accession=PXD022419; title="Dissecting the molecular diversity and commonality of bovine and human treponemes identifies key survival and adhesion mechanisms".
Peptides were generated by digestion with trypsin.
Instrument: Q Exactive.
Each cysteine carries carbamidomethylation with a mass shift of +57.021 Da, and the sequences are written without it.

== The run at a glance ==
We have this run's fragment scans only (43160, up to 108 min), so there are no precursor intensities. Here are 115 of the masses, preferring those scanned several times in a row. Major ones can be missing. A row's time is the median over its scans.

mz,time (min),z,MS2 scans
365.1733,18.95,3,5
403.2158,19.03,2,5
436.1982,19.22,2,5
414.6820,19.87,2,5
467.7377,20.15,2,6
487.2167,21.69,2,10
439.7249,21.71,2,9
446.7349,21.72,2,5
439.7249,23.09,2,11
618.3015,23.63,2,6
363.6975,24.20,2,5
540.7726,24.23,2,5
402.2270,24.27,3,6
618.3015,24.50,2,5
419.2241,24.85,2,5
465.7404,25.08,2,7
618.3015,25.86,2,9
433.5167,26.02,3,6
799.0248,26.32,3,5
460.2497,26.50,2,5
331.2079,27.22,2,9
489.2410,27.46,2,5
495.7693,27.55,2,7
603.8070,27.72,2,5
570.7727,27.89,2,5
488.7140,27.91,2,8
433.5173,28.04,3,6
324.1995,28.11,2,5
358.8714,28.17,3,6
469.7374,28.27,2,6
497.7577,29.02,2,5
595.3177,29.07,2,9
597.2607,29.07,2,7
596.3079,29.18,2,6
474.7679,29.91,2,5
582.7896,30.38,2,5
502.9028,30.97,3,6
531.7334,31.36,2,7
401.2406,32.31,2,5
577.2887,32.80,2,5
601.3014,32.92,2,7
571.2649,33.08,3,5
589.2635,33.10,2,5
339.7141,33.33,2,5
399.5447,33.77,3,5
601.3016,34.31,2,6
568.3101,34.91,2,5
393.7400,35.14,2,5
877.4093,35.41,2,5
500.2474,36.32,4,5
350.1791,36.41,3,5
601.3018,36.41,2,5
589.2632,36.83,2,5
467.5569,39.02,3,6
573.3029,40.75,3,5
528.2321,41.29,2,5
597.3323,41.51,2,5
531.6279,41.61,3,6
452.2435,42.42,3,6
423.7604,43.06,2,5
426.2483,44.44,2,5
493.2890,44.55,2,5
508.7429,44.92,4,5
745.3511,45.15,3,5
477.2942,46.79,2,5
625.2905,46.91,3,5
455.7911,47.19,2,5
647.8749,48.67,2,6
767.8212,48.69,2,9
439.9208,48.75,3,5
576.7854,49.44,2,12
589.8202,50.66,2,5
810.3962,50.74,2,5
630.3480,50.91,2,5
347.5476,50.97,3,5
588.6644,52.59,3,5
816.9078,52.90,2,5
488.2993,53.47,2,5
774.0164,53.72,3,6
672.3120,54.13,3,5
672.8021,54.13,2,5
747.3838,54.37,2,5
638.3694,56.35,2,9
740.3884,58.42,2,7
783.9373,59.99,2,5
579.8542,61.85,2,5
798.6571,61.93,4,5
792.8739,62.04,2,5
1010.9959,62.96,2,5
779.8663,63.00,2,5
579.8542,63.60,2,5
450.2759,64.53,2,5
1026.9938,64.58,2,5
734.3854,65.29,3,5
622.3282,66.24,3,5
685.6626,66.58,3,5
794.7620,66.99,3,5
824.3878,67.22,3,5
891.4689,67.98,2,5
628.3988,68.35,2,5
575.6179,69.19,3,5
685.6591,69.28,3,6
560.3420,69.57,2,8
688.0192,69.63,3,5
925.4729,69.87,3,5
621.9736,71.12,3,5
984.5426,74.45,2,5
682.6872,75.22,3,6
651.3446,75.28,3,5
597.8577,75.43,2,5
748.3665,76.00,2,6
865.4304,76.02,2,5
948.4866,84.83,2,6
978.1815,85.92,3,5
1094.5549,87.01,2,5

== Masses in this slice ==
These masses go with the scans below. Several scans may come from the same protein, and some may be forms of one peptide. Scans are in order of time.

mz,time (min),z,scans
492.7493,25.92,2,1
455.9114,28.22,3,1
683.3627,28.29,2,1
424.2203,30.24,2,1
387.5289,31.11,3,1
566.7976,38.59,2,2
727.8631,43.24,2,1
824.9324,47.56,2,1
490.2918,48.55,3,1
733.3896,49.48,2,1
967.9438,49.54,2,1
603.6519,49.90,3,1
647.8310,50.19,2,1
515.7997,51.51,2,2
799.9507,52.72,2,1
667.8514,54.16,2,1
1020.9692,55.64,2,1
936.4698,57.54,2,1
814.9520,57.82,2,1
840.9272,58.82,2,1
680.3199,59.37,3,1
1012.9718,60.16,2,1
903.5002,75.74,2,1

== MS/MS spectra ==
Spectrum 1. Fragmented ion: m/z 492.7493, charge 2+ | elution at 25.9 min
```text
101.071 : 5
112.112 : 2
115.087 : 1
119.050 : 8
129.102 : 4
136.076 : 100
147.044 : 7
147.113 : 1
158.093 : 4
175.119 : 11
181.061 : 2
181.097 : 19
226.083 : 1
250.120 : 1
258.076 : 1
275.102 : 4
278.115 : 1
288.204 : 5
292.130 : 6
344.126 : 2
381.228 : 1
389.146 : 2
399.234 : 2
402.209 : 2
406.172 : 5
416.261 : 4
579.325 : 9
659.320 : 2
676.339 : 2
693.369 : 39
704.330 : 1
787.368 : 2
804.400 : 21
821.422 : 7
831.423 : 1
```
Interpretation: YQNYQLR
Probability correct: 99%
Also possible: -
Protein: Alpha-2-macroglobulin domain-containing protein (TPE_2584, S6A540, Treponema pedis)
Assigned peaks:
- imm Y, 136.076
- y5, 693.369
- y6-NH3, 804.400
- y1, 175.119
- y4, 579.325
- y6, 821.422
- b2, 292.130
- imm Q, 101.071
- y2, 288.204
- b3, 406.172
- b2-NH3, 275.102
- y3, 416.261
- y1-NH3, 158.093
- y5-NH3, 676.339
- b3-NH3, 389.146
- y3-NH3, 399.234
- internal-NY-CO, 250.120
- internal-NY, 278.115

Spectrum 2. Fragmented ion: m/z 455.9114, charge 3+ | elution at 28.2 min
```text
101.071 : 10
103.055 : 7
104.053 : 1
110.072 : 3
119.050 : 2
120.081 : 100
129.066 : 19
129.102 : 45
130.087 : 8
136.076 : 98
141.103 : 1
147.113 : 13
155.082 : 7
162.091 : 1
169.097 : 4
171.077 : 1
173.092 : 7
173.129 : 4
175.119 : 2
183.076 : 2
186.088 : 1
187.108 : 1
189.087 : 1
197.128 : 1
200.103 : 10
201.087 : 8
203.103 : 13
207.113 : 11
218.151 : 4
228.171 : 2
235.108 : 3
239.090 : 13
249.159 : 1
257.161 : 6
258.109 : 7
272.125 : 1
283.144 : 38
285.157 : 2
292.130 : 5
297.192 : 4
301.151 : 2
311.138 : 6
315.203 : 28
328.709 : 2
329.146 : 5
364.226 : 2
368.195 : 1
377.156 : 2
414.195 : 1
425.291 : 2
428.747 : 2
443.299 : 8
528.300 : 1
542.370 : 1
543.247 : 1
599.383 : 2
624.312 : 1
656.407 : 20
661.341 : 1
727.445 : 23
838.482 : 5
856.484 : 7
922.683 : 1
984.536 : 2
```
Interpretation: FYAGAEAGGVKPAK
Probability correct: 99%
Also possible: -
Protein: Alpha-2-macroglobulin domain-containing protein (TPE_2584, S6A540, Treponema pedis)
Assigned peaks:
- imm F, 120.081
- imm Y, 136.076
- y1-H2O, 129.102
- a2, 283.144
- y3, 315.203
- y8, 727.445
- y7, 656.407
- internal-AG, 129.066
- y1, 147.113
- internal-YA-CO, 207.113
- internal-AG-CO, 101.071
- internal-AGA, 200.103
- y4, 443.299
- internal-AE, 201.087
- y1-NH3, 130.087
- internal-AE-CO, 173.092
- internal-GAE, 258.109
- y9, 856.484
- b2, 311.138
- internal-AGAE, 329.146
- y9-H2O, 838.482
- internal-YAG, 292.130
- y3-H2O, 297.192
- internal-PA, 169.097
- y2, 218.151
- internal-YA, 235.108
- internal-AGGV, 285.157
- y7^2, 328.709
- y8^2, 364.226
- y6, 599.383
- internal-VK, 228.171
- internal-AE-H2O, 183.076
- y11, 984.536
- y9^2, 428.747
- internal-AGG, 186.088
- internal-AEA, 272.125
- y12^2, 528.300
- internal-PA-CO, 141.103
- y5, 542.370

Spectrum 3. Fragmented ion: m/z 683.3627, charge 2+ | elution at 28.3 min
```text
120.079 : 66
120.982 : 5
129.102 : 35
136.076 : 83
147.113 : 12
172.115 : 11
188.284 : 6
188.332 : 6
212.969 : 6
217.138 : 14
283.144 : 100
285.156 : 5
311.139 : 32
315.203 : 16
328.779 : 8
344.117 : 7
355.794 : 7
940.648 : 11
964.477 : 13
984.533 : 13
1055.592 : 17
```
Same neutral mass as scan 2, at another charge and at about the same time. Shared peaks include that scan's b2, y1 and y3.
Interpretation: FYAGAEAGGVKPAK
Probability correct: 90%
Also possible: -
Protein: Alpha-2-macroglobulin domain-containing protein (TPE_2584, S6A540, Treponema pedis)
Assigned peaks:
- a2, 283.144
- imm Y, 136.076
- imm F, 120.079
- y1-H2O, 129.102
- b2, 311.139
- y12, 1055.592
- y3, 315.203
- y1, 147.113
- internal-AGGV, 285.156

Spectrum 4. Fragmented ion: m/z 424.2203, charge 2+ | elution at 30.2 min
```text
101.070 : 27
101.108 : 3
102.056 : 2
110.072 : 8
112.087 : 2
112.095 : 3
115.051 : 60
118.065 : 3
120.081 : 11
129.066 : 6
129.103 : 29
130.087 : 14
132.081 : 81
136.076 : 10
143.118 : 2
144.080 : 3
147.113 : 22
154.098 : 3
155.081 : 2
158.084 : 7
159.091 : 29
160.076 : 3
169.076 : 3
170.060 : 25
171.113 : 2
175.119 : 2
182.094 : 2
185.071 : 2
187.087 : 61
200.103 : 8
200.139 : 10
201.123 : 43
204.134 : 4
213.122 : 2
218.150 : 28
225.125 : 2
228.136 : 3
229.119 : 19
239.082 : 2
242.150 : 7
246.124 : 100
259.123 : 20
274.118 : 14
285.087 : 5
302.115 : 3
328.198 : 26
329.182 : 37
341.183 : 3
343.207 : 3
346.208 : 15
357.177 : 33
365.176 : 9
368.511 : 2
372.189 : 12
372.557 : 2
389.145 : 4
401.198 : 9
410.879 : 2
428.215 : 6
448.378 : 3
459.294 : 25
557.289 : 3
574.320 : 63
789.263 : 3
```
Interpretation: SWDIQAK
Probability correct: 99%
Also possible: -
Protein: Alpha-2-macroglobulin domain-containing protein (TPE_2584, S6A540, Treponema pedis)
Assigned peaks:
- a2, 246.124
- y5, 574.320
- y2-NH3, 201.123
- y3-NH3, 329.182
- internal-DIQ, 357.177
- y1-H2O, 129.103
- imm W, 159.091
- y2, 218.150
- imm Q, 101.070
- y3-H2O, 328.198
- y4, 459.294
- y1, 147.113
- internal-DI, 229.119
- y3, 346.208
- b2, 274.118
- y1-NH3, 130.087
- y6-NH3^2, 372.189
- y2-H2O, 200.139
- internal-QA, 200.103
- internal-IQ, 242.150
- internal-DIQA, 428.215
- b3, 389.145
- internal-WD, 302.115
- y5-NH3, 557.289
- imm K, 101.108

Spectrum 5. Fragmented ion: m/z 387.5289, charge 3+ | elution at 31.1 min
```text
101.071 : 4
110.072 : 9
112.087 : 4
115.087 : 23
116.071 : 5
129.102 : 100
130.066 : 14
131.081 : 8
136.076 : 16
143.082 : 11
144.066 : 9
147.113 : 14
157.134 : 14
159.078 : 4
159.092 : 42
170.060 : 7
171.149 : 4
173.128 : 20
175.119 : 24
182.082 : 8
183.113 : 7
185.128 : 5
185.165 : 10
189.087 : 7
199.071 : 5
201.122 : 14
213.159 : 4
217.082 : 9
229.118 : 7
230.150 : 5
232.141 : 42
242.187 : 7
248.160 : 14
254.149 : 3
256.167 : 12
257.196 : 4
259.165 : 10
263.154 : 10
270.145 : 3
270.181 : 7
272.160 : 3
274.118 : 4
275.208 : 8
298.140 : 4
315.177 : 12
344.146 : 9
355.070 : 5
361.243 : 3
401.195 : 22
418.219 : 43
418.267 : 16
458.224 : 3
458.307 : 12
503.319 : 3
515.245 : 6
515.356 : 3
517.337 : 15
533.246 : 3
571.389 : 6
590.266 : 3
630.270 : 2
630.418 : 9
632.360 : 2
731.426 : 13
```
Interpretation: IKVDDGDWGR
Probability correct: 99%
Also possible: -
Protein: Alpha-2-macroglobulin domain-containing protein (TPE_2584, S6A540, Treponema pedis)
Assigned peaks:
- y3, 418.219
- imm W, 159.092
- y2, 232.141
- y1, 175.119
- y3-NH3, 401.195
- y6-H2O^2, 344.146
- b2, 242.187
- imm R-NH3, 112.087
- internal-KVDD, 458.224
- y5, 590.266
- y4, 533.246

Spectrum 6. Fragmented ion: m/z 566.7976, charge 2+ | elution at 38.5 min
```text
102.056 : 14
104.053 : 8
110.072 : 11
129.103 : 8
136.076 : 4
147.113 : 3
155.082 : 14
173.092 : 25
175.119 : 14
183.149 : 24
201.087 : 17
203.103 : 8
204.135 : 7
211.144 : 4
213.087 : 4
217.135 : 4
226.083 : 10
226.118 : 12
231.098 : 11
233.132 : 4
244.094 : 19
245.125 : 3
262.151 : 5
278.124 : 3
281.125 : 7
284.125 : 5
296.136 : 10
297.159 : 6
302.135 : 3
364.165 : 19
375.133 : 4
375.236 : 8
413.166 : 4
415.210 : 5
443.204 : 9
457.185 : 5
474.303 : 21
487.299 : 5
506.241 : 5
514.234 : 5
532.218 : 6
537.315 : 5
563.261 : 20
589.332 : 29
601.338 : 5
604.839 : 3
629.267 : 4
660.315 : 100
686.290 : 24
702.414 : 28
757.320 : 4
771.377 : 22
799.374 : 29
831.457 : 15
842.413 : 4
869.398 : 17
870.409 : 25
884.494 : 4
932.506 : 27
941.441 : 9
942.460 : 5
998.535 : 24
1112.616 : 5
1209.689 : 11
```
Interpretation: AETEIDVLSR
Probability correct: 99%
Also possible: -
Protein: Alpha-2-macroglobulin domain-containing protein (TPE_2584, S6A540, Treponema pedis)
Assigned peaks:
- y5, 589.332
- y6, 702.414
- y8, 932.506
- a2, 173.092
- y4, 474.303
- b2, 201.087
- y7, 831.457
- imm E, 102.056
- y1, 175.119
- y3, 375.236
- y2, 262.151
- b3-H2O, 284.125
- b4-H2O, 413.166
- y2-NH3, 245.125
- b3, 302.135
Probably co-isolated: ASHFADGIAAVPGAACGK (3+, m/z 567.28): y1 147.113, y2 204.135, b3 296.136, y3 364.165, b4 443.204, y5 506.241, y6 563.261, b6 629.267, y7 660.315, b7 686.290, b8 799.374, b9 870.409

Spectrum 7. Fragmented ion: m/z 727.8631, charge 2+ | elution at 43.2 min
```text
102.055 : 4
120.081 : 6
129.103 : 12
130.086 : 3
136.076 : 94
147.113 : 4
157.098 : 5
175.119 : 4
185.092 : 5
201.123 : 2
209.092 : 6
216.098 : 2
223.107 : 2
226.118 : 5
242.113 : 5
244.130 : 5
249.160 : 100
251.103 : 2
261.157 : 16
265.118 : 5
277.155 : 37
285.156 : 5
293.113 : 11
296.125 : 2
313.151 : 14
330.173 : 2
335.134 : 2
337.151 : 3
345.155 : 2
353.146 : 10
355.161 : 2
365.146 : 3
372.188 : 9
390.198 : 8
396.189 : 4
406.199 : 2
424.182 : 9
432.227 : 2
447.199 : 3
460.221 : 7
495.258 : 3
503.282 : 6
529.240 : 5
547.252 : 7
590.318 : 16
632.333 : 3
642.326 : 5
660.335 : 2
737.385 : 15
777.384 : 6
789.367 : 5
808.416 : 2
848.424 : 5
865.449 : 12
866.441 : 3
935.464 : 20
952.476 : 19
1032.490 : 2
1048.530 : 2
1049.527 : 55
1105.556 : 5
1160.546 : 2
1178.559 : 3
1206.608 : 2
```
Interpretation: IYEPSGAFSIENK
Probability correct: 99%
Also possible: -
Protein: Alpha-2-macroglobulin domain-containing protein (TPE_2584, S6A540, Treponema pedis)
Assigned peaks:
- a2, 249.160
- imm Y, 136.076
- y10, 1049.527
- b2, 277.155
- y9, 952.476
- y2, 261.157
- y5, 590.318
- y6, 737.385
- internal-PSGA, 313.151
- y1-H2O, 129.103
- y8, 865.449
- internal-YE, 293.113
- y3-H2O, 372.188
- y3, 390.198
- internal-PSGAF, 460.221
- internal-PSGAFS, 547.252
- imm F, 120.081
- y4, 503.282
- internal-PS-CO, 157.098
- internal-YE-CO, 265.118
- internal-PSG, 242.113
- y8-NH3, 848.424
- y2-NH3, 244.130
- internal-PS, 185.092
- y1, 147.113
- imm E, 102.055
- y1-NH3, 130.086
- y11, 1178.559
- y7, 808.416
- y10-NH3, 1032.490
- internal-SI, 201.123
- y11-H2O, 1160.546
- internal-SGA, 216.098
- b3, 406.199

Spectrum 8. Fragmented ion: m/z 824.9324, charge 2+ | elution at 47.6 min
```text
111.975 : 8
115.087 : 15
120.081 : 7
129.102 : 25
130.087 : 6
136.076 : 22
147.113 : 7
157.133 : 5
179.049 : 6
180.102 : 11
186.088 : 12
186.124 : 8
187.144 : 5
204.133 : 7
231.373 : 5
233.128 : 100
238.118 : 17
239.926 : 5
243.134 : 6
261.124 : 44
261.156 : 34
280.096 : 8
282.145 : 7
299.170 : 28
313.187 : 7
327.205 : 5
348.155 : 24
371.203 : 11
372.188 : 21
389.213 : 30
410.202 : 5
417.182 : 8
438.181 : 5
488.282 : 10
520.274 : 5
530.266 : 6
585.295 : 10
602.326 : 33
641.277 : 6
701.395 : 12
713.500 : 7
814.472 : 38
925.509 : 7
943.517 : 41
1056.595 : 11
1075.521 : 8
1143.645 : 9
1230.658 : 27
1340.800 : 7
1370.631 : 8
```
Interpretation: GTPYSSLELVNVQGGK
Probability correct: 99%
Also possible: -
Protein: Alpha-2-macroglobulin domain-containing protein (TPE_2584, S6A540, Treponema pedis)
Assigned peaks:
- internal-PY-CO, 233.128
- internal-PY, 261.124
- y9, 943.517
- y8, 814.472
- y3, 261.156
- y6, 602.326
- y4, 389.213
- y12, 1230.658
- y1-H2O, 129.102
- internal-PYS, 348.155
- imm Y, 136.076
- y4-NH3, 372.188
- b3-H2O, 238.118
- internal-QG, 186.088
- y7, 701.395
- y10, 1056.595
- y4-H2O, 371.203
- y5, 488.282
- y6-NH3, 585.295
- y11, 1143.645
- y2-H2O, 186.124
- y9-H2O, 925.509
- y1, 147.113
- y2, 204.133
- internal-VNV, 313.187
- y1-NH3, 130.087
- internal-LE, 243.134

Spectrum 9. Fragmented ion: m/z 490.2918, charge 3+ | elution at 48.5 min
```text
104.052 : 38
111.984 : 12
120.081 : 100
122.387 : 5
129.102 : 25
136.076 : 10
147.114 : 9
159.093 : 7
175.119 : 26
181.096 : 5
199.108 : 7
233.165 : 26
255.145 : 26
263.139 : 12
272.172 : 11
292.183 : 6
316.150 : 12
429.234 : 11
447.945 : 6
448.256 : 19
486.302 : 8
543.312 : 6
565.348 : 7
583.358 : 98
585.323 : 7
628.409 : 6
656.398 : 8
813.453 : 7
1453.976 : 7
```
Interpretation: VKSDLIVMPTLPR
Probability correct: 99%
Also possible: -
Protein: Alpha-2-macroglobulin domain-containing protein (TPE_2584, S6A540, Treponema pedis)
Assigned peaks:
- y5, 583.358
- imm M, 104.052
- y1, 175.119
- y2-NH3, 255.145
- internal-SDL, 316.150
- internal-SDLI, 429.234
- y2, 272.172
- y4, 486.302
- b6, 656.398
- y5-H2O, 565.348
- y7, 813.453
- internal-PT, 199.108
- b5, 543.312
- y5^2, 292.183
- internal-PT-H2O, 181.096

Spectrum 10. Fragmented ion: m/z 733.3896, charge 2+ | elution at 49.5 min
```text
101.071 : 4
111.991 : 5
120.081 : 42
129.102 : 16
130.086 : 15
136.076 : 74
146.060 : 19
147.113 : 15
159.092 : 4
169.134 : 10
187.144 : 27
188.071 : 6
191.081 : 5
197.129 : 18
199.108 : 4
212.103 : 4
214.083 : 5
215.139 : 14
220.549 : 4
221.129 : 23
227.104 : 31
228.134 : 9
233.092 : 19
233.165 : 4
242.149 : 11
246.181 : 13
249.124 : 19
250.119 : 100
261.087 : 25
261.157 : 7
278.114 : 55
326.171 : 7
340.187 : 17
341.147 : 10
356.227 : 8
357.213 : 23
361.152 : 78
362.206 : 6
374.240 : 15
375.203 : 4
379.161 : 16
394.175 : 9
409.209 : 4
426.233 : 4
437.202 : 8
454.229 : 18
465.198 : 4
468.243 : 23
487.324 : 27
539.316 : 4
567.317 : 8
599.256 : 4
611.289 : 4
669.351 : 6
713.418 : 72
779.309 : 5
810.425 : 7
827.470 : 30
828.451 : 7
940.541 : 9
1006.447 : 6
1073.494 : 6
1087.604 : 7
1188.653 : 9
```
Interpretation: NYTFINPELQVK
Probability correct: 99%
Also possible: -
Protein: Alpha-2-macroglobulin domain-containing protein (TPE_2584, S6A540, Treponema pedis)
Assigned peaks:
- a2, 250.119
- b3-H2O, 361.152
- imm Y, 136.076
- y6, 713.418
- b2, 278.114
- imm F, 120.081
- internal-PE, 227.104
- y7, 827.470
- y4, 487.324
- b2-NH3, 261.087
- internal-TF-CO, 221.129
- internal-PELQ, 468.243
- y6^2, 357.213
- internal-TF, 249.124
- internal-INPE, 454.229
- internal-PEL, 340.187
- b3, 379.161
- y1-H2O, 129.102
- y1-NH3, 130.086
- y1, 147.113
- y3, 374.240
- y2, 246.181
- internal-LQ, 242.149
- internal-NPE, 341.147
- y10, 1188.653
- y8, 940.541
- internal-IN, 228.134
- y3-H2O, 356.227
- internal-PELQV, 567.317
- y9, 1087.604
- y7-NH3, 810.425
- internal-FI, 261.157
- internal-TFI, 362.206
- imm Q, 101.071
- internal-FI-CO, 233.165
- internal-NP, 212.103
- internal-PE-CO, 199.108
- internal-FIN, 375.203

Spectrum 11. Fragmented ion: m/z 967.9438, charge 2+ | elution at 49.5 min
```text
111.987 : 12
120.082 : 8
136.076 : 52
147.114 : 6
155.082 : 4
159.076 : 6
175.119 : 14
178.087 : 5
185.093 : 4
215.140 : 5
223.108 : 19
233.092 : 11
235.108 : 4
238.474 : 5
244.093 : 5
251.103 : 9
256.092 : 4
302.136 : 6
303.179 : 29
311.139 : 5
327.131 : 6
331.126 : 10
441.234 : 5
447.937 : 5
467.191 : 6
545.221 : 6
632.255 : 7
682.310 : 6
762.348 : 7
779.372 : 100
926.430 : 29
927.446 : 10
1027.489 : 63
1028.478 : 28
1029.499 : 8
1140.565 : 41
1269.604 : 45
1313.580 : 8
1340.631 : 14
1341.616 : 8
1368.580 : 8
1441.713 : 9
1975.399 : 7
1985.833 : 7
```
Interpretation: YSAGDTAEITFPSYEGAR
Probability correct: 99%
Also possible: -
Protein: Alpha-2-macroglobulin domain-containing protein (TPE_2584, S6A540, Treponema pedis)
Assigned peaks:
- y7, 779.372
- y9, 1027.489
- imm Y, 136.076
- y11, 1269.604
- y10, 1140.565
- y3, 303.179
- y8, 926.430
- a2, 223.108
- y1, 175.119
- y12, 1340.631
- b2-H2O, 233.092
- internal-SAGD, 331.126
- b2, 251.103
- y13, 1441.713
- imm F, 120.082
- y7-NH3, 762.348
- y6, 682.310
- internal-TAE, 302.136
- internal-SA, 159.076
- internal-IT, 215.140
- internal-AGD, 244.093
- internal-PS, 185.093

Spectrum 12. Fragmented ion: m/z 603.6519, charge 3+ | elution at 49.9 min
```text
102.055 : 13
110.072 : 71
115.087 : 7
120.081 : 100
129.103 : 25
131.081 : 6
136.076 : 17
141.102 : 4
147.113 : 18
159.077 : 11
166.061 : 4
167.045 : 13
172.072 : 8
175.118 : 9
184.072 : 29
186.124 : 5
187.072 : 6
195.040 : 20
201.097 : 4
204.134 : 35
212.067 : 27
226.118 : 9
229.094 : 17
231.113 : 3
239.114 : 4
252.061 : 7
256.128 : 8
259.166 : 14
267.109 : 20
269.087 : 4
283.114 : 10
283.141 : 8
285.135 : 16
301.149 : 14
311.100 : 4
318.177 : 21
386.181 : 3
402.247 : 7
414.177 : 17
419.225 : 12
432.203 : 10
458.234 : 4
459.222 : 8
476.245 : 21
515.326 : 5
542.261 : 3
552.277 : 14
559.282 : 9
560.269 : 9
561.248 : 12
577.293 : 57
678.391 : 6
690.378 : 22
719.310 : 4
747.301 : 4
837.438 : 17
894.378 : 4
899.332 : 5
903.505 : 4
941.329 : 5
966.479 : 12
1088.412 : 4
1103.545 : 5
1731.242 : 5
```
Interpretation: KQIEFEMPQYIGAVR
Probability correct: 90%
Also possible: -
Protein: Alpha-2-macroglobulin domain-containing protein (TPE_2584, S6A540, Treponema pedis)
Assigned peaks:
- b2-H2O^2, 120.081
- imm Y, 136.076
- imm E, 102.055
- y1, 175.118
- y4, 402.247
- y6, 678.391
- y5, 515.326
- y8, 903.505
Probably co-isolated: NNGEFFHEFITGTNGK (3+, m/z 604.62): y1 147.113, y2 204.134, b2 229.094, y3 318.177, y4 419.225, y5 476.245, y6 577.293, y7 690.378, y10 1103.545

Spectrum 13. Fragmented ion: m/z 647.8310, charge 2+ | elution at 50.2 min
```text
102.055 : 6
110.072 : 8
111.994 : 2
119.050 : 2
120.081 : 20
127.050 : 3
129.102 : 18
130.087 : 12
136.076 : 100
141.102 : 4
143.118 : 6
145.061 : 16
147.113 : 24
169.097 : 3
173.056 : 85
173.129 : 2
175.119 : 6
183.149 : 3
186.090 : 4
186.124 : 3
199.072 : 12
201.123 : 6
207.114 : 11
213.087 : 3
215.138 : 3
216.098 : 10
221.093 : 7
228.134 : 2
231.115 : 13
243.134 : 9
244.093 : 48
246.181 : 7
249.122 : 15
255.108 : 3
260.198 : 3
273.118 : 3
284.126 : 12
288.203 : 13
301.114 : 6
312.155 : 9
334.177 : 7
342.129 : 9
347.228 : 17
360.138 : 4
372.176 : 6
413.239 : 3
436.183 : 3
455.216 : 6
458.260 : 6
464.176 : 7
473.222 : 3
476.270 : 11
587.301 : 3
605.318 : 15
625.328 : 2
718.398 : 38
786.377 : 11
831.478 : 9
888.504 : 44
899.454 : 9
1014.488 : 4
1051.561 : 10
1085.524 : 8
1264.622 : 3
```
Interpretation: DGAYGIIEETVK
Probability correct: 99%
Also possible: -
Protein: Alpha-2-macroglobulin domain-containing protein (TPE_2584, S6A540, Treponema pedis)
Assigned peaks:
- imm Y, 136.076
- b2, 173.056
- b3, 244.093
- y8, 888.504
- y6, 718.398
- y1, 147.113
- y1-H2O, 129.102
- y3, 347.228
- a2, 145.061
- y5, 605.318
- y1-NH3, 130.087
- y4, 476.270
- y9, 1051.561
- a3, 216.098
- y7, 831.478
- internal-IE, 243.134
- internal-EET-H2O, 342.129
- internal-YG, 221.093
- internal-YGI, 334.177
- b5, 464.176
- y2, 246.181
- internal-TV, 201.123
- y4-H2O, 458.260
- internal-IEE, 372.176
- imm E, 102.055
- internal-EET, 360.138
- internal-IEET, 473.222
- a5, 436.183
- y5-H2O, 587.301
- internal-GIIE, 413.239
- internal-IE-CO, 215.138
- internal-TV-CO, 173.129

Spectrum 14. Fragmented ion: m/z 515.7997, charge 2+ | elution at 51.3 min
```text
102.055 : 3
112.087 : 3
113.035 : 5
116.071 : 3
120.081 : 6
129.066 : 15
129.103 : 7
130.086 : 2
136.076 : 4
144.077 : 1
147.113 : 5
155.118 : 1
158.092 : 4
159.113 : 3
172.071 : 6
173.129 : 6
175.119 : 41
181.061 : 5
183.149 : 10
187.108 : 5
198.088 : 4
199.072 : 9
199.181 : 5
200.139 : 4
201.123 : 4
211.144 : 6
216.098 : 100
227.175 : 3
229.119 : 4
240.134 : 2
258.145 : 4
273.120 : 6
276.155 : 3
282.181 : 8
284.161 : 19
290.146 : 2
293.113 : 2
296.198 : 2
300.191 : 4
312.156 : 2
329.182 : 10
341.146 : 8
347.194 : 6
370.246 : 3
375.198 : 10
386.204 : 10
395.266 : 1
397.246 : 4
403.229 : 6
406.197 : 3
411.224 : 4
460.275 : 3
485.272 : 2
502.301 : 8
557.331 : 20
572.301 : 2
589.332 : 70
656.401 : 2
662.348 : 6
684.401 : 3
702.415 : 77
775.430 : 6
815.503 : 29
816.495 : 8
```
Interpretation: TNILSVLDR
Probability correct: 99%
Also possible: -
Protein: Alpha-2-macroglobulin domain-containing protein (TPE_2584, S6A540, Treponema pedis)
Assigned peaks:
- b2, 216.098
- y6, 702.415
- y5, 589.332
- y1, 175.119
- y7, 815.503
- y3-NH3, 386.204
- b3, 329.182
- b2-NH3, 199.072
- internal-LSV-H2O, 282.181
- y4, 502.301
- y2-NH3, 273.120
- internal-LS-CO, 173.129
- y3, 403.229
- internal-SV, 187.108
- internal-IL-CO, 199.181
- b2-H2O, 198.088
- y1-NH3, 158.092
- internal-LSV, 300.191
- internal-LS, 201.123
- internal-LD, 229.119
- y6-H2O, 684.401
- internal-IL, 227.175
- internal-SV-CO, 159.113
- imm R-NH3, 112.087
- y2, 290.146
- b3-NH3, 312.156
- y5-NH3, 572.301
- y4-NH3, 485.272
Probably co-isolated: KQIYELIVPIAEK (3+, m/z 515.31): y1 147.113, y2 276.155, y3 347.194, b3 370.246, y4 460.275, y5 557.331, y6 656.401, b5 662.348, b6 775.430

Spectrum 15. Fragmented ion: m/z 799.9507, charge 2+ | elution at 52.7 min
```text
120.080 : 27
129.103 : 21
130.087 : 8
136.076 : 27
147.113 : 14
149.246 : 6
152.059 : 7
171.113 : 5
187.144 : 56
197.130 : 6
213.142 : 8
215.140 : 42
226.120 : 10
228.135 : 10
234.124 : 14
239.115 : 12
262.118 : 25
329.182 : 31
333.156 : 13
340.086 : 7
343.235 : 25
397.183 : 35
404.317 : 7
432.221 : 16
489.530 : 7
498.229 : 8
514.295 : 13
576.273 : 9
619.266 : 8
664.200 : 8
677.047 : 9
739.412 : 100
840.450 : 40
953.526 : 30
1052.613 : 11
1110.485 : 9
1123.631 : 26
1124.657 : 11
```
Interpretation: TLNFAVLTPQGNPVK
Probability correct: 99%
Also possible: -
Protein: Alpha-2-macroglobulin domain-containing protein (TPE_2584, S6A540, Treponema pedis)
Assigned peaks:
- y7, 739.412
- a2, 187.144
- b2, 215.140
- y8, 840.450
- internal-PQGN, 397.183
- b3, 329.182
- y9, 953.526
- imm F, 120.080
- y11, 1123.631
- y3, 343.235
- internal-NF, 262.118
- y1-H2O, 129.103
- internal-NFAV, 432.221
- y1, 147.113
- internal-NF-CO, 234.124
- internal-NFA, 333.156
- y5, 514.295
- y10, 1052.613
- internal-PQ, 226.120
- internal-LN, 228.135
- y1-NH3, 130.087
- b2-H2O, 197.130
- internal-AV, 171.113

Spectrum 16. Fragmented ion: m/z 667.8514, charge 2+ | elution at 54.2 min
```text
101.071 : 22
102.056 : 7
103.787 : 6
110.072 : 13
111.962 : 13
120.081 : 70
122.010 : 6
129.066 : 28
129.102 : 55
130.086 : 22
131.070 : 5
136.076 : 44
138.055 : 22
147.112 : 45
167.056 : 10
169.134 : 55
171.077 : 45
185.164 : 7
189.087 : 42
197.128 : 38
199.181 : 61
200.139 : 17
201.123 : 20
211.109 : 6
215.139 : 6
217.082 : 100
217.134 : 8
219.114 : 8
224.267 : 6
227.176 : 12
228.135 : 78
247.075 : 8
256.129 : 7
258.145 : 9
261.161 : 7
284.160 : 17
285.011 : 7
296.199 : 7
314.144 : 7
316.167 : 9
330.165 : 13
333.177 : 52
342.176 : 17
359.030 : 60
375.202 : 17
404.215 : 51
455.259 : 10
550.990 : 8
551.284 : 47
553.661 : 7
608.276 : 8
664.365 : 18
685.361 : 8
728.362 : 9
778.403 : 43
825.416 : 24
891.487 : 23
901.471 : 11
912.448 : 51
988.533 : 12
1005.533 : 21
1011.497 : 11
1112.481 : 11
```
Interpretation: TDINLNLFAGEK
Probability correct: 99%
Also possible: -
Protein: Alpha-2-macroglobulin domain-containing protein (TPE_2584, S6A540, Treponema pedis)
Assigned peaks:
- b2, 217.082
- imm F, 120.081
- y1-H2O, 129.102
- y3, 333.177
- y4, 404.215
- y5, 551.284
- y1, 147.112
- y7, 778.403
- a2, 189.087
- y8, 891.487
- y1-NH3, 130.086
- y9, 1005.533
- y6, 664.365
- internal-NLN, 342.176
- internal-NLF, 375.202
- b3, 330.165
- internal-INLN, 455.259
- y2-H2O, 258.145
- imm E, 102.056

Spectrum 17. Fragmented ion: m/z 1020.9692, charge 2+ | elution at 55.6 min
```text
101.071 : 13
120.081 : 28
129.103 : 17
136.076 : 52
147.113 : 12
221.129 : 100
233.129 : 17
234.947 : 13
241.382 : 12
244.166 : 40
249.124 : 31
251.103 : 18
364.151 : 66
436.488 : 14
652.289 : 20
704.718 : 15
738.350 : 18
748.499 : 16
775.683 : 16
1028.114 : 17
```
Interpretation: TFDYSPYSQYVGM[+15.9949]EIPK
Probability correct: 90%
Also possible: -
Protein: Alpha-2-macroglobulin domain-containing protein (TPE_2584, S6A540, Treponema pedis)
Assigned peaks:
- a2, 221.129
- b3, 364.151
- imm Y, 136.076
- y2, 244.166
- b2, 249.124
- imm F, 120.081
- internal-YS, 251.103
- internal-PYSQYV, 738.350
- y1-H2O, 129.103
- imm Q, 101.071
- y1, 147.113

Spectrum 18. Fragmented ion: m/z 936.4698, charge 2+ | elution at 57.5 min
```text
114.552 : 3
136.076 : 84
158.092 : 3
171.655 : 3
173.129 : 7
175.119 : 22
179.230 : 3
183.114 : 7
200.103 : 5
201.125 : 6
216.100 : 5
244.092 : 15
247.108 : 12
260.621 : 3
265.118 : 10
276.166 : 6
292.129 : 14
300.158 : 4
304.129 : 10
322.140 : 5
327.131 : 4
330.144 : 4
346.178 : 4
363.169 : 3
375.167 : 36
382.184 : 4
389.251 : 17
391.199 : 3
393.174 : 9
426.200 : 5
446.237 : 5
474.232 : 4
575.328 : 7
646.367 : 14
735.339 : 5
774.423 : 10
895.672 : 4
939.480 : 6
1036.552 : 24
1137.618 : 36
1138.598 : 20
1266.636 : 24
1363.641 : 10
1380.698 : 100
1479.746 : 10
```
Interpretation: AGYTVNETVYQAWLTR
Probability correct: 99%
Also possible: -
Protein: Alpha-2-macroglobulin domain-containing protein (TPE_2584, S6A540, Treponema pedis)
Assigned peaks:
- y11, 1380.698
- imm Y, 136.076
- b4-H2O, 375.167
- y9, 1137.618
- y8, 1036.552
- y10, 1266.636
- y1, 175.119
- y3, 389.251
- internal-NE, 244.092
- b3, 292.129
- y5, 646.367
- internal-YT-H2O, 247.108
- y12, 1479.746
- internal-YT, 265.118
- y6, 774.423
- y11-NH3, 1363.641
- internal-GYT-H2O, 304.129
- b4, 393.174
- internal-TV-CO, 173.129
- internal-TV-H2O, 183.114
- y4, 575.328
- y2, 276.166
- internal-TV, 201.125
- b7, 735.339
- internal-GYT, 322.140
- internal-QA, 200.103
- internal-NE-CO, 216.100
- b5-H2O, 474.232
- internal-VYQ, 391.199
- internal-YQA, 363.169
- y1-NH3, 158.092

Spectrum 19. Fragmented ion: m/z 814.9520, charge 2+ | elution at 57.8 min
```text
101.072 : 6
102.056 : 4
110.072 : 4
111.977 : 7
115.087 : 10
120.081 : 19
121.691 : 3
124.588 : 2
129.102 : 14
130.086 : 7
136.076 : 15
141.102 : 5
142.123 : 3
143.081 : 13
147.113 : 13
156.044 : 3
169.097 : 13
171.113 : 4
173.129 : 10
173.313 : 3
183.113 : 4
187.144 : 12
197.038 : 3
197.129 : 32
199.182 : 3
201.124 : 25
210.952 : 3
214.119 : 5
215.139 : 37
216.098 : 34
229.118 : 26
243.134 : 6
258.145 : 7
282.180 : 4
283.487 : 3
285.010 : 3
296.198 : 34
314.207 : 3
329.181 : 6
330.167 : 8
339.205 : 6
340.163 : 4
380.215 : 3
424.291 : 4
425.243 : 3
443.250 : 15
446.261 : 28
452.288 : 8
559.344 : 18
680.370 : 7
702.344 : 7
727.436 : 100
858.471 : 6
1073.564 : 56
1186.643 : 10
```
Interpretation: LTVEISQMPALGLEK
Probability correct: 99%
Also possible: -
Protein: Alpha-2-macroglobulin domain-containing protein (TPE_2584, S6A540, Treponema pedis)
Assigned peaks:
- y7, 727.436
- y10, 1073.564
- b2, 215.139
- internal-SQ, 216.098
- b3-H2O, 296.198
- b2-H2O, 197.129
- y4, 446.261
- internal-VE, 229.118
- internal-TV, 201.124
- y5, 559.344
- b4, 443.250
- y1-H2O, 129.102
- y1, 147.113
- internal-PA, 169.097
- a2, 187.144
- internal-TV-CO, 173.129
- y11, 1186.643
- internal-TVE, 330.167
- internal-PALGL, 452.288
- y2-H2O, 258.145
- y1-NH3, 130.086
- imm Q, 101.072
- y8, 858.471
- internal-ISQ, 329.181
- internal-PALG, 339.205
- internal-EI, 243.134
- internal-PA-CO, 141.102
- internal-PAL, 282.180
- imm E, 102.056
- internal-TV-H2O, 183.113
- internal-LG, 171.113
- b4-H2O, 425.243
- b3, 314.207

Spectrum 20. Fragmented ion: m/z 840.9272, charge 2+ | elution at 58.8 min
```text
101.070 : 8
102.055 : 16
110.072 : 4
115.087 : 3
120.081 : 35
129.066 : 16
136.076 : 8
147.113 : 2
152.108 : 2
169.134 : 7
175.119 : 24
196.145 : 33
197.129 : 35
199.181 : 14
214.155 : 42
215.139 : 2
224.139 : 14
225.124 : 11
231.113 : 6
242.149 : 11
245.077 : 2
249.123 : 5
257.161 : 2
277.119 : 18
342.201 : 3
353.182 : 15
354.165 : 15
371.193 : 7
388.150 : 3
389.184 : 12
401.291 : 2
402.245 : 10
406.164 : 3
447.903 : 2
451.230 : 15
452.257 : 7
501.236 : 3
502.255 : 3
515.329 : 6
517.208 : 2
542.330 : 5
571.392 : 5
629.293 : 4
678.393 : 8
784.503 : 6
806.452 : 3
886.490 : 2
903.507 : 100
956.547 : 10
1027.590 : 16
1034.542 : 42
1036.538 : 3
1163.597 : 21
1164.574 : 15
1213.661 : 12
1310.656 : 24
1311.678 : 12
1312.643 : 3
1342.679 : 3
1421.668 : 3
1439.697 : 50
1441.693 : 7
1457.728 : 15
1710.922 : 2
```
Against scan 12, this peptide measures about 128.09 Da lighter. Shared peaks include that scan's y1, y4, y5, y6 and y8.
Interpretation: QIEFEMPQYIGAVR
Probability correct: 99%
Also possible: -
Protein: Alpha-2-macroglobulin domain-containing protein (TPE_2584, S6A540, Treponema pedis)
Assigned peaks:
- y8, 903.507
- y12, 1439.697
- y9, 1034.542
- a2, 214.155
- imm F, 120.081
- y1, 175.119
- y11, 1310.656
- y10, 1163.597
- internal-EF, 277.119
- internal-GA, 129.066
- imm E, 102.055
- b3-H2O, 353.182
- b3-NH3, 354.165
- b2-H2O, 224.139
- internal-PQY, 389.184
- b2, 242.149
- b2-NH3, 225.124
- y4, 402.245
- y6, 678.393
- a1, 101.070
- imm Y, 136.076
- b3, 371.193
- y8^2, 452.257
- y5, 515.329
- internal-EF-CO, 249.123
- b5-H2O, 629.293
- y7, 806.452
- b4-NH3, 501.236
- internal-EFE-H2O, 388.150
- internal-EFE, 406.164
- y2-NH3, 257.161

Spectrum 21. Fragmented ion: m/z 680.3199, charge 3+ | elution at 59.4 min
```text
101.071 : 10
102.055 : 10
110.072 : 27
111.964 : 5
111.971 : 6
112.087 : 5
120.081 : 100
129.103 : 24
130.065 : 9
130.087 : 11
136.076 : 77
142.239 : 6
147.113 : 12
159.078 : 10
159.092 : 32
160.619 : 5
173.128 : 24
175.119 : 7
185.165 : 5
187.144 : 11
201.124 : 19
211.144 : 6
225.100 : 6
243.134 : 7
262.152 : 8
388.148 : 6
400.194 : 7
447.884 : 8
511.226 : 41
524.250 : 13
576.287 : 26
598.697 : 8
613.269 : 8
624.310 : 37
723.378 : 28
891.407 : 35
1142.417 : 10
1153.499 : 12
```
Interpretation: HSSAQIVYFDWEGWASR
Probability correct: 99%
Also possible: -
Protein: Alpha-2-macroglobulin domain-containing protein (TPE_2584, S6A540, Treponema pedis)
Assigned peaks:
- imm F, 120.081
- imm Y, 136.076
- b5, 511.226
- b6, 624.310
- y7, 891.407
- imm W, 159.092
- b7, 723.378
- imm H, 110.072
- y5, 576.287
- y9, 1153.499
- imm E, 102.055
- internal-SA, 159.078
- imm Q, 101.071
- y2, 262.152
- y1, 175.119
- b2, 225.100
- imm R-NH3, 112.087

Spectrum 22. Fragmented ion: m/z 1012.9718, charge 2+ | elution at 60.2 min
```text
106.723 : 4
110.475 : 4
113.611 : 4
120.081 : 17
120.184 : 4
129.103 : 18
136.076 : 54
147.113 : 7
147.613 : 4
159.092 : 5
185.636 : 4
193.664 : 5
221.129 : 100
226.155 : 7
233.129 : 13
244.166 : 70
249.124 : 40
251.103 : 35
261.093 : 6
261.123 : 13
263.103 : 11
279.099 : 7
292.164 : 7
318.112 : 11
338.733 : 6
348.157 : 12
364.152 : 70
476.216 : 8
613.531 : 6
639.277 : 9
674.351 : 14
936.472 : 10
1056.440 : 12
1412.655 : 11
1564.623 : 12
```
Relative to scan 17, the neutral mass is about 15.99 Da lighter. The peaks in common include scan 17's b2, b3, y1 and y2.
Interpretation: TFDYSPYSQYVGMEIPK
Probability correct: 90%
Also possible: -
Protein: Alpha-2-macroglobulin domain-containing protein (TPE_2584, S6A540, Treponema pedis)
Assigned peaks:
- a2, 221.129
- y2, 244.166
- b3, 364.152
- imm Y, 136.076
- b2, 249.124
- internal-YS, 251.103
- y1-H2O, 129.103
- imm F, 120.081
- y6, 674.351
- internal-PY-CO, 233.129
- internal-PY, 261.123
- internal-YSP, 348.157
- internal-FD, 263.103
- internal-GME, 318.112
- internal-PYSQY, 639.277
- internal-PYSQ, 476.216
- y2-H2O, 226.155
- internal-DY, 279.099
- y1, 147.113
- internal-ME, 261.093

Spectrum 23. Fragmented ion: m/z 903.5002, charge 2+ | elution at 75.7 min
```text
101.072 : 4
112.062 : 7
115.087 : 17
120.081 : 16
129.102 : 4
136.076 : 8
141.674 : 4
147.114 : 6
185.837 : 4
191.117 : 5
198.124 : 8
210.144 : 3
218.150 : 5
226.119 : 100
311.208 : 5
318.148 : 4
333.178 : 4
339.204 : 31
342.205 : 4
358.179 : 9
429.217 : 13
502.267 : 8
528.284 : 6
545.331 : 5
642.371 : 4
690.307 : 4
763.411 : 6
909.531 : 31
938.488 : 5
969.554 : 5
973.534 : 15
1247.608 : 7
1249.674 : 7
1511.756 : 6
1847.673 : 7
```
Interpretation: AFPQIYLPLM[+15.9949]AVLDAK
Probability correct: 90%
Also possible: -
Protein: Alpha-2-macroglobulin domain-containing protein (TPE_2584, S6A540, Treponema pedis)
Assigned peaks:
- internal-PQI, 339.204
- imm F, 120.081
- y9, 973.534
- internal-PLM[+15.9949]A, 429.217
- internal-PLM[+15.9949], 358.179
- internal-PQIY, 502.267
- imm Y, 136.076
- y11, 1249.674
- y7, 763.411
- y1, 147.114
- internal-PLM[+15.9949]AV, 528.284
- y2, 218.150
- a2, 191.117
- y5, 545.331
- internal-M[+15.9949]AV, 318.148
- imm Q, 101.072
- y1-H2O, 129.102
- y3, 333.178

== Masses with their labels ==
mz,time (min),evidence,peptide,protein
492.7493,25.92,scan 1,YQNYQLR,Alpha-2-macroglobulin domain-containing protein (S6A540)
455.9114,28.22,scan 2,FYAGAEAGGVKPAK,Alpha-2-macroglobulin domain-containing protein (S6A540)
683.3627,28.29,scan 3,FYAGAEAGGVKPAK,Alpha-2-macroglobulin domain-containing protein (S6A540)
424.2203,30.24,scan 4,SWDIQAK,Alpha-2-macroglobulin domain-containing protein (S6A540)
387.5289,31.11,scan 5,IKVDDGDWGR,Alpha-2-macroglobulin domain-containing protein (S6A540)
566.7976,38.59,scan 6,AETEIDVLSR,Alpha-2-macroglobulin domain-containing protein (S6A540)
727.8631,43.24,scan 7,IYEPSGAFSIENK,Alpha-2-macroglobulin domain-containing protein (S6A540)
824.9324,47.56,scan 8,GTPYSSLELVNVQGGK,Alpha-2-macroglobulin domain-containing protein (S6A540)
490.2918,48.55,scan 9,VKSDLIVMPTLPR,Alpha-2-macroglobulin domain-containing protein (S6A540)
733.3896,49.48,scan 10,NYTFINPELQVK,Alpha-2-macroglobulin domain-containing protein (S6A540)
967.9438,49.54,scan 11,YSAGDTAEITFPSYEGAR,Alpha-2-macroglobulin domain-containing protein (S6A540)
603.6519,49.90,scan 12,KQIEFEMPQYIGAVR,Alpha-2-macroglobulin domain-containing protein (S6A540)
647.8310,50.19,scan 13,DGAYGIIEETVK,Alpha-2-macroglobulin domain-containing protein (S6A540)
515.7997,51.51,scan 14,TNILSVLDR,Alpha-2-macroglobulin domain-containing protein (S6A540)
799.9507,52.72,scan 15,TLNFAVLTPQGNPVK,Alpha-2-macroglobulin domain-containing protein (S6A540)
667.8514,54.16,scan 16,TDINLNLFAGEK,Alpha-2-macroglobulin domain-containing protein (S6A540)
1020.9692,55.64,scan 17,TFDYSPYSQYVGM[+15.9949]EIPK,Alpha-2-macroglobulin domain-containing protein (S6A540)
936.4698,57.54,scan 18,AGYTVNETVYQAWLTR,Alpha-2-macroglobulin domain-containing protein (S6A540)
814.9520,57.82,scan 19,LTVEISQMPALGLEK,Alpha-2-macroglobulin domain-containing protein (S6A540)
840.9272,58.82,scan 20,QIEFEMPQYIGAVR,Alpha-2-macroglobulin domain-containing protein (S6A540)
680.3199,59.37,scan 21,HSSAQIVYFDWEGWASR,Alpha-2-macroglobulin domain-containing protein (S6A540)
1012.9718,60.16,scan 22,TFDYSPYSQYVGMEIPK,Alpha-2-macroglobulin domain-containing protein (S6A540)
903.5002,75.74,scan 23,AFPQIYLPLM[+15.9949]AVLDAK,Alpha-2-macroglobulin domain-containing protein (S6A540)

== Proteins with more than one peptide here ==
- Scans 1, 2, 3, 4, 5, 6, 7, 8, 9, 10, 11, 12, 13, 14, 15, 16, 17, 18, 19, 20, 21, 22 and 23: 21 peptides of Alpha-2-macroglobulin domain-containing protein (TPE_2584, S6A540, Treponema pedis). These scans cover residues 784-795, 812-823, 836-865, 881-895, 933-939, 947-956, 968-984, 1004-1021, 1215-1229, 1237-1261, 1327-1366, 1383-1397, 1417-1432, 1439-1454 and 1485-1500 of its 1869 residues.